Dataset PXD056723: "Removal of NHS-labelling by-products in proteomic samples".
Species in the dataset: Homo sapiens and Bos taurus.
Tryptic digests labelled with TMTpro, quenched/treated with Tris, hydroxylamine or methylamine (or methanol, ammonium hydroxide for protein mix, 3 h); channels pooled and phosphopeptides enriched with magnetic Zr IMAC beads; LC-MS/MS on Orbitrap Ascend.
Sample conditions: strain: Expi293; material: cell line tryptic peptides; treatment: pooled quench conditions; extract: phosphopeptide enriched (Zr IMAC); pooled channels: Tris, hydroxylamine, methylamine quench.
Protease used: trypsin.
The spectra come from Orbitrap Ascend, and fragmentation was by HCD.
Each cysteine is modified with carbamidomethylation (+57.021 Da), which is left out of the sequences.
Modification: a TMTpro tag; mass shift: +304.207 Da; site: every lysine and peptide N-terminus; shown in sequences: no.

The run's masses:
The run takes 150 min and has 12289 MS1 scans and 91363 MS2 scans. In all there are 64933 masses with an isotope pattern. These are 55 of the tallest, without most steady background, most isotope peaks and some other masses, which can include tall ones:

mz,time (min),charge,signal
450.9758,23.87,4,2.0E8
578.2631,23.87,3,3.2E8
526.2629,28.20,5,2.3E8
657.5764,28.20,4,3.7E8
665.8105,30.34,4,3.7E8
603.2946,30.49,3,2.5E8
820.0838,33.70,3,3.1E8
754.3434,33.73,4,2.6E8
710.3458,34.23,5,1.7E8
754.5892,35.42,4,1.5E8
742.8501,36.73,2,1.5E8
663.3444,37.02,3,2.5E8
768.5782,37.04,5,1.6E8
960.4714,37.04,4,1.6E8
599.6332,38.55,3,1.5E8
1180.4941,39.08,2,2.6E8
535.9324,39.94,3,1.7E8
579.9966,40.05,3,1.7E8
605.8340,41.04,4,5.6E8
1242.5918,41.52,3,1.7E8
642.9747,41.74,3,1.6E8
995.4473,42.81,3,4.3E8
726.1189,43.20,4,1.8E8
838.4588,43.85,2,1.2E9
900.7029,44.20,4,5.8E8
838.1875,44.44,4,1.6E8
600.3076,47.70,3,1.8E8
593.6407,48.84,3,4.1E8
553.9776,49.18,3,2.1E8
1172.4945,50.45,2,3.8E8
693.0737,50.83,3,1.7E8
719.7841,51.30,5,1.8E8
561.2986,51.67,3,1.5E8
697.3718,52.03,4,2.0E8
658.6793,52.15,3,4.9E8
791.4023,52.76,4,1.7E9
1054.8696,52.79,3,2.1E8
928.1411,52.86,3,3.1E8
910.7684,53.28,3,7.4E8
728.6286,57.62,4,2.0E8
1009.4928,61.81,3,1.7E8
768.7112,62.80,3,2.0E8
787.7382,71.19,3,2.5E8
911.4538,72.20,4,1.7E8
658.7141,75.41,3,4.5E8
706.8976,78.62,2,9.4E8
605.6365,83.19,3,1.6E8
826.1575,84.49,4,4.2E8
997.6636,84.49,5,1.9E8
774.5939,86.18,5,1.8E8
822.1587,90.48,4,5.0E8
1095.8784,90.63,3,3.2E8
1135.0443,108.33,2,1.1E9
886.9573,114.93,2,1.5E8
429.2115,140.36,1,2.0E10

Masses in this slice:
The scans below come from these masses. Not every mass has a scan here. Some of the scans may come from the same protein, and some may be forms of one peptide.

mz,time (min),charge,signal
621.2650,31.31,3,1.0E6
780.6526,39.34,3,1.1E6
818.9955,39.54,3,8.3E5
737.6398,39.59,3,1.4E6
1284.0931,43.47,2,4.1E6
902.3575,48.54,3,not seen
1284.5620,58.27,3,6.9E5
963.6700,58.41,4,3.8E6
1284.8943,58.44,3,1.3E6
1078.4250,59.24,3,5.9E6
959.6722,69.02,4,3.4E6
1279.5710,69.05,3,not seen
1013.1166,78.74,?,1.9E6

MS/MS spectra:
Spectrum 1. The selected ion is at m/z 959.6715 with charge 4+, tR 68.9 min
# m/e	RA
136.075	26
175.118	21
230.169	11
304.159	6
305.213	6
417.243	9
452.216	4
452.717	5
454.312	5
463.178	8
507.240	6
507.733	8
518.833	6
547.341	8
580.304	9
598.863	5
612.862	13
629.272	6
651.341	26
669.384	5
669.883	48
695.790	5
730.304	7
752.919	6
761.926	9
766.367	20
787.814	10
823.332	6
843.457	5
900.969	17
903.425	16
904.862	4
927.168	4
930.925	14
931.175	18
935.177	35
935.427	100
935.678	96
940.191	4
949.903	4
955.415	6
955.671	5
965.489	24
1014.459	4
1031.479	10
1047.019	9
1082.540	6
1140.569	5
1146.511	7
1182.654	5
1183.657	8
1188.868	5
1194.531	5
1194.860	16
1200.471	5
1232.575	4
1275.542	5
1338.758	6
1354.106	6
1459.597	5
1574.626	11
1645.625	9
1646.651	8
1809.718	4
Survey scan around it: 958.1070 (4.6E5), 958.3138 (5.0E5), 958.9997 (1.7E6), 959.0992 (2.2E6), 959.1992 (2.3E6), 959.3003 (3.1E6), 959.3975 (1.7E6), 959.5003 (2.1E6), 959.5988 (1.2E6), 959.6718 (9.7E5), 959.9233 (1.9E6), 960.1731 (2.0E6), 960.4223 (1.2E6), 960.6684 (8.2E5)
Assigned peaks: imm. Y (136.075), y1 (175.118), y2 (304.159), tag ion (305.213), y3 (417.243), y7^2+ (452.216), y7^2+ isotope (452.717), b3^2+ (454.312), internal-PSYD (463.178), y8-H2O^2+ (507.240), y8-NH3^2+ (507.733), b4^2+ (518.833), b5^2+ (547.341), y4 (580.304), b6^2+ (612.862), y10-H2O^2+ (629.272), y5 (651.341), b7^2+ (669.883), y11^2+ (695.790), y12-H3PO4^2+ (730.304), b9-H2O^2+ (752.919), b9^2+ (761.926), y6 (766.367), y13-H3PO4^2+ (787.814), y14-H3PO4^2+ (823.332), b10^2+ (843.457), b11^2+ (900.969), y7 (903.425), y15-H3PO4^2+ (904.862), prec-H3PO4^4+ (935.177), prec-H3PO4^4+ isotope (935.427), prec-H3PO4^4+ 2nd isotope (935.678), prec-NH3^4+ (955.415), prec-NH3^4+ isotope (955.671), b12^2+ (965.489), y8-NH3 (1014.459), y8 (1031.479), b13^2+ (1047.019), b14^2+ (1082.540), y9 (1146.511), y20-H3PO4^2+ (1200.471), y10 (1275.542), b7 (1338.758), b19-H3PO4^2+ (1354.106), y12-H3PO4 (1459.597), y13-H3PO4 (1574.626)
Top hit: GLKEGMNPSYDEYADS(ph)DEDQHDAYLER, probability 99%
Protein: FACT complex subunit SSRP1 (SSRP1, Q08945)

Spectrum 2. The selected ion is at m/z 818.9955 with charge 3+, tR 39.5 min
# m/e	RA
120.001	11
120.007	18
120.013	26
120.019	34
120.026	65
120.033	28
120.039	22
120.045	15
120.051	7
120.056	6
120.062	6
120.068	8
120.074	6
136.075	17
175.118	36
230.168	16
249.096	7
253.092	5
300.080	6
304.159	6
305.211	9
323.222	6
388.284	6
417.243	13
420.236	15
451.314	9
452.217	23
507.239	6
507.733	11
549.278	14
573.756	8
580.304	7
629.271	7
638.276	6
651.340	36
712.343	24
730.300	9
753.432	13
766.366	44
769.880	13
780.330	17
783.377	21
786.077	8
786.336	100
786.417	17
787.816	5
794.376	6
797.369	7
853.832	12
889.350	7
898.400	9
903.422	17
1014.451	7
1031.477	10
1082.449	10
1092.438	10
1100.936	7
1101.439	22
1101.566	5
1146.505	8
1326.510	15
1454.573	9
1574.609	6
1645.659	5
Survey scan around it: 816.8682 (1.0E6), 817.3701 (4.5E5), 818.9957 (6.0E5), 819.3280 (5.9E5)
Relative to scan 1, this peptide measures about 1380.69 Da lighter. Shared peaks include that scan's y3, y4, y5, y6, y7, y7^2+, y8 and y9.
Assigned peaks: imm. Y (136.075), y1 (175.118), internal-HD (253.092), y2 (304.159), tag ion (305.211), y3 (417.243), b1 (420.236), y7^2+ (452.217), y8-H2O^2+ (507.239), y8-NH3^2+ (507.733), b2 (549.278), y9^2+ (573.756), y4 (580.304), y10-H2O^2+ (629.271), y10^2+ (638.276), y5 (651.340), b3 (712.343), y12-H3PO4^2+ (730.300), y6 (766.366), b4 (783.377), prec-H3PO4^3+ (786.336), y13-H3PO4^2+ (787.816), b12-H3PO4^2+ (853.832), b13-H3PO4^2+ (889.350), b5 (898.400), y7 (903.422), y8-NH3 (1014.451), y8 (1031.477), b7-H3PO4 (1082.449), y9 (1146.505), b9-H3PO4 (1326.510), b10-H3PO4 (1454.573), y13-H3PO4 (1574.609), y14-H3PO4 (1645.659)
Top hit: DEYADS(ph)DEDQHDAYLER, probability 99%
Protein: FACT complex subunit SSRP1 (SSRP1, Q08945)

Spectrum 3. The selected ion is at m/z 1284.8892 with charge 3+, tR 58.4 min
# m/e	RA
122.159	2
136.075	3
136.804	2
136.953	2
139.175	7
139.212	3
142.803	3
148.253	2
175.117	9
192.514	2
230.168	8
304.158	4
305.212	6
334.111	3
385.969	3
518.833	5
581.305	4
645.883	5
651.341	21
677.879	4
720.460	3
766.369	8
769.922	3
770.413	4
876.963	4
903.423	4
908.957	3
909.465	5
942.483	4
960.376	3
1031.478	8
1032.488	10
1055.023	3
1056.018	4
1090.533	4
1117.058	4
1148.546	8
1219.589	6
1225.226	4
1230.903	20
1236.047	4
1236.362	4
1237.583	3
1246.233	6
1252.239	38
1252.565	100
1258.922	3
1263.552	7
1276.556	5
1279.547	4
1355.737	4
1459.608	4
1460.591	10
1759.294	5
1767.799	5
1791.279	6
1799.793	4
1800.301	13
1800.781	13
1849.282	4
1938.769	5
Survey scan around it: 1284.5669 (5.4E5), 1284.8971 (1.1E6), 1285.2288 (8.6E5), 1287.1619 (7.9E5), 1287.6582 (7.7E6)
Assigned peaks: imm. Y (136.075), y1 (175.117), y2 (304.158), tag ion (305.212), b4^2+ (518.833), y5 (651.341), b7^2+ (677.879), y6 (766.369), b9^2+ (769.922), y7 (903.423), b11^2+ (908.957), b11^2+ isotope (909.465), y8 (1031.478), y8 isotope (1032.488), b13^2+ (1055.023), b14^2+ (1090.533), y12-H3PO4 (1459.608)
Top hit: GLKEGM(ox)NPSYDEYADS(ph)DEDQHDAYLER isolated at M+1, probability 90% / GLKEGM(ox)N(deam)PSYDEYADS(ph)DEDQHDAYLER, probability 5%
The 1 Da shift has two readings: isotope or deamidation.
Protein: FACT complex subunit SSRP1 (SSRP1, Q08945)

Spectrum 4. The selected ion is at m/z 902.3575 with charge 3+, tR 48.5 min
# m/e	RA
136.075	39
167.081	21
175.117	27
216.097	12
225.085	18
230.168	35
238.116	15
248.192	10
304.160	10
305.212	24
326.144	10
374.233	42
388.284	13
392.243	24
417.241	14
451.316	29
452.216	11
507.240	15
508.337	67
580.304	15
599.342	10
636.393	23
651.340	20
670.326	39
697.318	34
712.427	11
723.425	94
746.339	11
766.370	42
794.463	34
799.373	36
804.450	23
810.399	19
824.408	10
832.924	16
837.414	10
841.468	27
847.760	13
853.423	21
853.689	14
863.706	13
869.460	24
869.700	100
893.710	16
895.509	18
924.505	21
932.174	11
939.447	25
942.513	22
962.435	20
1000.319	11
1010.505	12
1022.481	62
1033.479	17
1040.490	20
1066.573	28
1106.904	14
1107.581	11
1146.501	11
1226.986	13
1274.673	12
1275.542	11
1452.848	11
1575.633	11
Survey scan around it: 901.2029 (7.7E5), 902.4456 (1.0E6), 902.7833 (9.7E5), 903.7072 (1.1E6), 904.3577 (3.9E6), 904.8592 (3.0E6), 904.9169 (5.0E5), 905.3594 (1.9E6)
Relative to scan 2, the neutral mass is about 250.09 Da heavier. Shared peaks include that scan's y1, y2, y3, y4, y5, y6, y7^2+ and y9. Shifted by that mass: scan 2's b1 to 670.326 (b3 here), b2 to 799.373 (b4 here), b3 to 962.435 (b5 here), b4 to 1033.479 (b6 here).
Assigned peaks: imm. Y (136.075), y1 (175.117), y2 (304.160), tag ion (305.212), b1 (392.243), y3 (417.241), y7^2+ (452.216), y8-H2O^2+ (507.240), y4 (580.304), y5 (651.340), b3 (670.326), y6 (766.370), b4 (799.373), prec-H3PO4^3+ (869.700), b5 (962.435), b6 (1033.479), y9 (1146.501), y10 (1275.542)
Top hit: SYDEYADS(ph)DEDQHDAYLER, probability 99%
Protein: FACT complex subunit SSRP1 (SSRP1, Q08945)

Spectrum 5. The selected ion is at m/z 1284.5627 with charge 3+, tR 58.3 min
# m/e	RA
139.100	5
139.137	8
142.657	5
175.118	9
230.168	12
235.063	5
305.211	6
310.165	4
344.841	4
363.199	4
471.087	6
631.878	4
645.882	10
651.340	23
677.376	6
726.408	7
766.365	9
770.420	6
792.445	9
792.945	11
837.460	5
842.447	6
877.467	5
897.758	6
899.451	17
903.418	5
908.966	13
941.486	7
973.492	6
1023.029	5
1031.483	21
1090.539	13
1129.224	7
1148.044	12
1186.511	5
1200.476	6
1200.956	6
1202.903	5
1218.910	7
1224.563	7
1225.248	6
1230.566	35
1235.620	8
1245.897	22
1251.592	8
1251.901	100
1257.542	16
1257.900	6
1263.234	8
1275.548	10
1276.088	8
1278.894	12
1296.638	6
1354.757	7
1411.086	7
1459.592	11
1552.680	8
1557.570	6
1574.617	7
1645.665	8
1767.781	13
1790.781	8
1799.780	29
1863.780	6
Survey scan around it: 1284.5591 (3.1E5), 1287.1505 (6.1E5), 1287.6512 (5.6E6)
Relative to scan 1, this peptide measures about 16.01 Da heavier. Shared peaks include scan 1's y1, y5, y6, y7, y8 and y10. Shifted by that mass, divided by the ion's charge: that scan's b7 to 1354.757, b11^2+ to 908.966, b12^2+ to 973.492, b14^2+ to 1090.539.
Assigned peaks: y1 (175.118), tag ion (305.211), y5 (651.340), b8^2+ (726.408), y6 (766.365), b10-H2O^2+ (842.447), y7 (903.418), b11^2+ (908.966), b12^2+ (973.492), y8 (1031.483), b14^2+ (1090.539), b15^2+ (1148.044), y20-H3PO4^2+ (1200.476), prec-H3PO4^3+ (1251.901), y10-H2O (1257.542), y10 (1275.548), prec-NH3^3+ (1278.894), b7 (1354.757), b19^2+ (1411.086), y12-H3PO4 (1459.592), y12 (1557.570), y13-H3PO4 (1574.617), y14-H3PO4 (1645.665)
Top hit: GLKEGM(ox)NPSYDEYADS(ph)DEDQHDAYLER, probability 99%
Protein: FACT complex subunit SSRP1 (SSRP1, Q08945)

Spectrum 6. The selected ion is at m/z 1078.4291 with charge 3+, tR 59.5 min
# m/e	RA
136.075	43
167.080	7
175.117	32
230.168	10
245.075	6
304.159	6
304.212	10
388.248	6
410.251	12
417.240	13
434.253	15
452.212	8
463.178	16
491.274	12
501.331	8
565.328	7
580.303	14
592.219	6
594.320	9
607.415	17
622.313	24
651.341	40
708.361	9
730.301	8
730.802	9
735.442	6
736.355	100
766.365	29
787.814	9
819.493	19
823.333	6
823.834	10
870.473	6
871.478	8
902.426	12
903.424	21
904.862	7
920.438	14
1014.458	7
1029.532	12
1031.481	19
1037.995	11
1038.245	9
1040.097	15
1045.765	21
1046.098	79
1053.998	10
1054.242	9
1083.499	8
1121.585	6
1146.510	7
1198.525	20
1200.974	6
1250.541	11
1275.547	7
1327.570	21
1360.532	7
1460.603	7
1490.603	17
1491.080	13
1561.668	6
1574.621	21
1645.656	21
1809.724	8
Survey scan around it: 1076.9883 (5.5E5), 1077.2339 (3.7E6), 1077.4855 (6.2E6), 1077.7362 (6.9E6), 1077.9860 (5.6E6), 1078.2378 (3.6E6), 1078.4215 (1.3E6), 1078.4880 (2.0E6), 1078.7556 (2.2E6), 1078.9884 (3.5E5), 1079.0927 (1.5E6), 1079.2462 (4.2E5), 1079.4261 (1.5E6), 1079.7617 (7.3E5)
Relative to scan 4, the neutral mass is about 528.21 Da heavier. Recurring here: that scan's y2, y3, y4, y5, y6, y7^2+, y9 and y10. Shifted by that mass: that scan's b1 to 920.438 (b6 here), b3 to 1198.525 (b8 here), b4 to 1327.570 (b9 here), b6 to 1561.668 (b11 here).
Assigned peaks: imm. Y (136.075), y1 (175.117), internal-DE (245.075), y2 (304.159), y3 (417.240), b1 (434.253), y7^2+ (452.212), internal-PSYD (463.178), b2 (491.274), y4 (580.303), internal-PSYDE (592.219), a3 (594.320), b3 (622.313), y5 (651.341), a4 (708.361), y12-H3PO4^2+ (730.301), y12-H3PO4^2+ isotope (730.802), b4 (736.355), y6 (766.365), y13-H3PO4^2+ (787.814), y14-H3PO4^2+ (823.333), y14-H3PO4^2+ isotope (823.834), b6-H2O (902.426), y7 (903.424), y15-H3PO4^2+ (904.862), b6 (920.438), y8-NH3 (1014.458), y8 (1031.481), prec-H3PO4^3+ (1045.765), b7 (1083.499), y9 (1146.510), b8 (1198.525), y10 (1275.547), b9 (1327.570), b11 (1561.668), y13-H3PO4 (1574.621), y14-H3PO4 (1645.656)
Top hit: EGMNPSYDEYADS(ph)DEDQHDAYLER, probability 99%
Protein: FACT complex subunit SSRP1 (SSRP1, Q08945)

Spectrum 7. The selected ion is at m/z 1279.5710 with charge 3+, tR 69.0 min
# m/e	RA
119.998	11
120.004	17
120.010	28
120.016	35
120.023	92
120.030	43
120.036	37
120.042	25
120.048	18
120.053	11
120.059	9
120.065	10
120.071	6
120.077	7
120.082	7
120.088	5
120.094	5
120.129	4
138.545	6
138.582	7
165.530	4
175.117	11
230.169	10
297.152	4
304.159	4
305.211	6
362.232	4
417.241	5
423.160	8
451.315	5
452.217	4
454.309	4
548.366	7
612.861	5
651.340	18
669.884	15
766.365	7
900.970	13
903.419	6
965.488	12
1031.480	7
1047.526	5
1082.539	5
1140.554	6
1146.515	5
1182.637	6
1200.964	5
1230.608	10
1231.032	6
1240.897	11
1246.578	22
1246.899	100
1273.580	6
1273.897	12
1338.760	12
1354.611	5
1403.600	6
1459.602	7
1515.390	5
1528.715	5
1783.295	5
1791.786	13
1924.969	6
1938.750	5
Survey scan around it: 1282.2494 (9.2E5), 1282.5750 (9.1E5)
Assigned peaks: y1 (175.117), y2 (304.159), tag ion (305.211), b1 (362.232), y3 (417.241), y7^2+ (452.217), b3^2+ (454.309), b6^2+ (612.861), y5 (651.340), b7^2+ (669.884), y6 (766.365), b11^2+ (900.970), y7 (903.419), b12^2+ (965.488), y8 (1031.480), b14^2+ (1082.539), y9 (1146.515), prec-H3PO4^3+ (1246.578), b7 (1338.760), y12-H3PO4 (1459.602)
Top hit: GLKEGMNPSYDEYADS(ph)DEDQHDAYLER isolated at M+1, probability 98%
Protein: FACT complex subunit SSRP1 (SSRP1, Q08945)

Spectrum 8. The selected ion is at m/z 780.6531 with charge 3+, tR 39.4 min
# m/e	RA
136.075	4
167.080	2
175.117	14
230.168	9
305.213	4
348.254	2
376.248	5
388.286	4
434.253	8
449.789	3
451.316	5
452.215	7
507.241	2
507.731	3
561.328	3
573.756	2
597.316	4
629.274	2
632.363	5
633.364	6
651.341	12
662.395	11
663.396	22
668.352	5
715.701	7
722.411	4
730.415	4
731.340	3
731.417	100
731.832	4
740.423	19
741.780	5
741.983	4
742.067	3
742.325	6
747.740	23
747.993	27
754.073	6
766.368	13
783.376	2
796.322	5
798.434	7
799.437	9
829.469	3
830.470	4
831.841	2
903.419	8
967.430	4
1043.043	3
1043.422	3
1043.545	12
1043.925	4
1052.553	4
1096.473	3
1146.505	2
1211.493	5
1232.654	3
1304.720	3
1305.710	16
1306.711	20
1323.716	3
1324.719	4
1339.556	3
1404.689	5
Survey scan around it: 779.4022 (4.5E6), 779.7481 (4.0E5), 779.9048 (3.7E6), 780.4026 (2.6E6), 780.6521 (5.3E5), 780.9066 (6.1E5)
Relative to scan 2, this peptide measures about 115.03 Da lighter. Recurring here: scan 2's y1, y5, y6, y7, y7^2+, y9 and y9^2+. Shifted by that mass: scan 2's b2 to 434.253 (b1 here), b3 to 597.316 (b2 here), b4 to 668.352 (b3 here), b5 to 783.376 (b4 here).
Assigned peaks: imm. Y (136.075), y1 (175.117), tag ion (305.213), b1 (434.253), y7^2+ (452.215), y8-H2O^2+ (507.241), y8-NH3^2+ (507.731), y9^2+ (573.756), b2 (597.316), y10-H2O^2+ (629.274), y5 (651.341), b3 (668.352), prec-H3PO4^3+ (747.993), y6 (766.368), b4 (783.376), b11-H3PO4^2+ (796.322), b12-H3PO4^2+ (831.841), y7 (903.419), b6-H3PO4 (967.430), b7-H3PO4 (1096.473), y9 (1146.505), b8-H3PO4 (1211.493), b9-H3PO4 (1339.556)
Top hit: EYADS(ph)DEDQHDAYLER, probability 99%
Protein: FACT complex subunit SSRP1 (SSRP1, Q08945)

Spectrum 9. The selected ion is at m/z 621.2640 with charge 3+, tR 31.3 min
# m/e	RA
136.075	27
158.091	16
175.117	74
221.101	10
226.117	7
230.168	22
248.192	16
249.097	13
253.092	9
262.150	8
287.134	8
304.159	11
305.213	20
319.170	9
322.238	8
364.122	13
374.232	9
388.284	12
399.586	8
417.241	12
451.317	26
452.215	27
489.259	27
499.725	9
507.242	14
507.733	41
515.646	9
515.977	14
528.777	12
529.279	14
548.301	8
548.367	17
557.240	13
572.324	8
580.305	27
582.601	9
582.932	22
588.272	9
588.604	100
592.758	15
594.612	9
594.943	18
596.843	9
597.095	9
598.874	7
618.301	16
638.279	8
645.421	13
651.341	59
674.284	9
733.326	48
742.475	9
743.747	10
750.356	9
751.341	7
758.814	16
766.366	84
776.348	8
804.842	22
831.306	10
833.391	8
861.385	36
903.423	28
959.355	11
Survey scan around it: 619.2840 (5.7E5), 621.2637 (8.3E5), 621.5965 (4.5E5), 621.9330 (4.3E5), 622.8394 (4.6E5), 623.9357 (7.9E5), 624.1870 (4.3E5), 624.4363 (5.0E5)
Compared with scan 8, the neutral mass is about 478.17 Da lighter. Recurring here: scan 8's y1, y5, y6, y7 and y7^2+.
Assigned peaks: imm. Y (136.075), y1-NH3 (158.091), y1 (175.117), internal-HD (253.092), y2-NH3 (287.134), y2 (304.159), tag ion (305.213), y3 (417.241), y7^2+ (452.215), b2-H3PO4 (489.259), b6-H3PO4^2+ (499.725), y8-H2O^2+ (507.242), y8-NH3^2+ (507.733), b7-H3PO4^2+ (557.240), y4 (580.305), prec-H3PO4^3+ (588.604), b8-H3PO4^2+ (592.758), b3-H3PO4 (618.301), y10^2+ (638.279), y5 (651.341), b9-H3PO4^2+ (674.284), b4-H3PO4 (733.326), y6 (766.366), b4 (831.306), b5-H3PO4 (861.385), y7 (903.423), b5 (959.355)
Top hit: S(ph)DEDQHDAYLER, probability 99%
Protein: FACT complex subunit SSRP1 (SSRP1, Q08945)

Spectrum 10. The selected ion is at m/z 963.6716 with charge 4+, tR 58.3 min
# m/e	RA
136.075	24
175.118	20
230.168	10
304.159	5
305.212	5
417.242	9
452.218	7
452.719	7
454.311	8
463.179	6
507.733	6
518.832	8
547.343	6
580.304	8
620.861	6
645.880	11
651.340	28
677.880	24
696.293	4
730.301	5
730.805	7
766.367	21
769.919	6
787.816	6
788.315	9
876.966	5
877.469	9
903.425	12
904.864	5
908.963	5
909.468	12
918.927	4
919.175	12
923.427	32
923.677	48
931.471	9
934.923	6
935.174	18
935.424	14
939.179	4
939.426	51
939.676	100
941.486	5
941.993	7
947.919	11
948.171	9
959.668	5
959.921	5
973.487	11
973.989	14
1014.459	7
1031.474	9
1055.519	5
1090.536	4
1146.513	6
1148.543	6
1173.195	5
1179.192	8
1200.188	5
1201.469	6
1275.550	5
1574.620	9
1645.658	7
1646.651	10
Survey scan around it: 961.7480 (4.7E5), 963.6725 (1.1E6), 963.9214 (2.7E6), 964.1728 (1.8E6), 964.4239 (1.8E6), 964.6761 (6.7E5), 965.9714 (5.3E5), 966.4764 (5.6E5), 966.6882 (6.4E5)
Same neutral mass as scan 5, in a different charge state and at about the same time. Recurring here: scan 5's b12^2+, b14^2+, y1, y5, y6, y7, y8 and y10.
Assigned peaks: imm. Y (136.075), y1 (175.118), y2 (304.159), tag ion (305.212), y3 (417.242), y7^2+ (452.218), y7^2+ isotope (452.719), b3^2+ (454.311), internal-PSYD (463.179), y8-NH3^2+ (507.733), b4^2+ (518.832), b5^2+ (547.343), y4 (580.304), b6^2+ (620.861), y5 (651.340), b7^2+ (677.880), y12-H3PO4^2+ (730.301), y12-H3PO4^2+ isotope (730.805), y6 (766.367), b9^2+ (769.919), y13-H3PO4^2+ (787.816), y13-H3PO4^2+ isotope (788.315), y7 (903.425), y15-H3PO4^2+ (904.864), b11^2+ (908.963), prec-H3PO4^4+ (939.179), b12^2+ (973.487), b12^2+ isotope (973.989), y8-NH3 (1014.459), y8 (1031.474), b14^2+ (1090.536), y9 (1146.513), y10 (1275.550), y13-H3PO4 (1574.620), y14-H3PO4 (1645.658), y14-H3PO4 isotope (1646.651)
Top hit: GLKEGM(ox)NPSYDEYADS(ph)DEDQHDAYLER, probability 99%
Protein: FACT complex subunit SSRP1 (SSRP1, Q08945)

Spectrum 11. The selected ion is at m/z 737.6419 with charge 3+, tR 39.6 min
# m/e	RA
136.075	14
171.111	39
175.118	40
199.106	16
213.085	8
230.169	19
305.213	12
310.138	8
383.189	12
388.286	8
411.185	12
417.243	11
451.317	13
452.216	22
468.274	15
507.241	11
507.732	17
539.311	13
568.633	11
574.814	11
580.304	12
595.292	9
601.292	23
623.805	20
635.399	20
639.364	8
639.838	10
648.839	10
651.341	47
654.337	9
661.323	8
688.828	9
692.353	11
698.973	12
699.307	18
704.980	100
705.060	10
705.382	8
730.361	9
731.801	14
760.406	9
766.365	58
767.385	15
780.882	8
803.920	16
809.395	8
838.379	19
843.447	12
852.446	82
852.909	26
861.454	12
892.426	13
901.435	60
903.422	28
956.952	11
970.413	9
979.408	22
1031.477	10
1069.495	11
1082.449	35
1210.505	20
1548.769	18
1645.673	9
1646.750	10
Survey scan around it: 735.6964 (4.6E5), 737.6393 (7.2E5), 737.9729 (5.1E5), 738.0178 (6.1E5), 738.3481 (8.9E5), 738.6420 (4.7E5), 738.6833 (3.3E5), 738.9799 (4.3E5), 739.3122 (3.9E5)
Against scan 8, this peptide measures about 129.03 Da lighter. The peaks in common include that scan's y1, y5, y6, y7 and y7^2+. Shifted by that mass: that scan's b2 to 468.274 (b1 here), b3 to 539.311 (b2 here), b4 to 654.337 (b3 here).
Assigned peaks: imm. Y (136.075), y1 (175.118), tag ion (305.213), y3 (417.243), y7^2+ (452.216), b1 (468.274), y8-H2O^2+ (507.241), y8-NH3^2+ (507.732), b2 (539.311), y4 (580.304), y5 (651.341), b3 (654.337), prec-H3PO4^3+ (704.980), b10-H3PO4^2+ (731.801), y6 (766.365), b5-H3PO4 (838.379), y7 (903.422), y8 (1031.477), b7-H3PO4 (1082.449), b8-H3PO4 (1210.505), y14-H3PO4 (1645.673)
Top hit: YADS(ph)DEDQHDAYLER, probability 99%
Protein: FACT complex subunit SSRP1 (SSRP1, Q08945)

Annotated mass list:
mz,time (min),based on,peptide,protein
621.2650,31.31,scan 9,S(ph)DEDQHDAYLER,SSRP1
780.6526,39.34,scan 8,EYADS(ph)DEDQHDAYLER,SSRP1
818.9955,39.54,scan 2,DEYADS(ph)DEDQHDAYLER,SSRP1
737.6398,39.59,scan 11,YADS(ph)DEDQHDAYLER,SSRP1
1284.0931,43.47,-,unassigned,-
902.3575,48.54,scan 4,SYDEYADS(ph)DEDQHDAYLER,SSRP1
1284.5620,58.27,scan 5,GLKEGM(ox)NPSYDEYADS(ph)DEDQHDAYLER,SSRP1
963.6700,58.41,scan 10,GLKEGM(ox)NPSYDEYADS(ph)DEDQHDAYLER,SSRP1
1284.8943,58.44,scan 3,GLKEGM(ox)NPSYDEYADS(ph)DEDQHDAYLER isolated at M+1,SSRP1
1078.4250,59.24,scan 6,EGMNPSYDEYADS(ph)DEDQHDAYLER,SSRP1
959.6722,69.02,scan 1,GLKEGMNPSYDEYADS(ph)DEDQHDAYLER,SSRP1
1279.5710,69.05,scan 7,GLKEGMNPSYDEYADS(ph)DEDQHDAYLER isolated at M+1,SSRP1
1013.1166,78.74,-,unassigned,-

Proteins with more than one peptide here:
- Scans 1, 2, 3, 4, 5, 6, 7, 8, 9, 10 and 11: 7 peptides of FACT complex subunit SSRP1 (SSRP1, Q08945). These scans cover residues 429-455 of its 709 residues.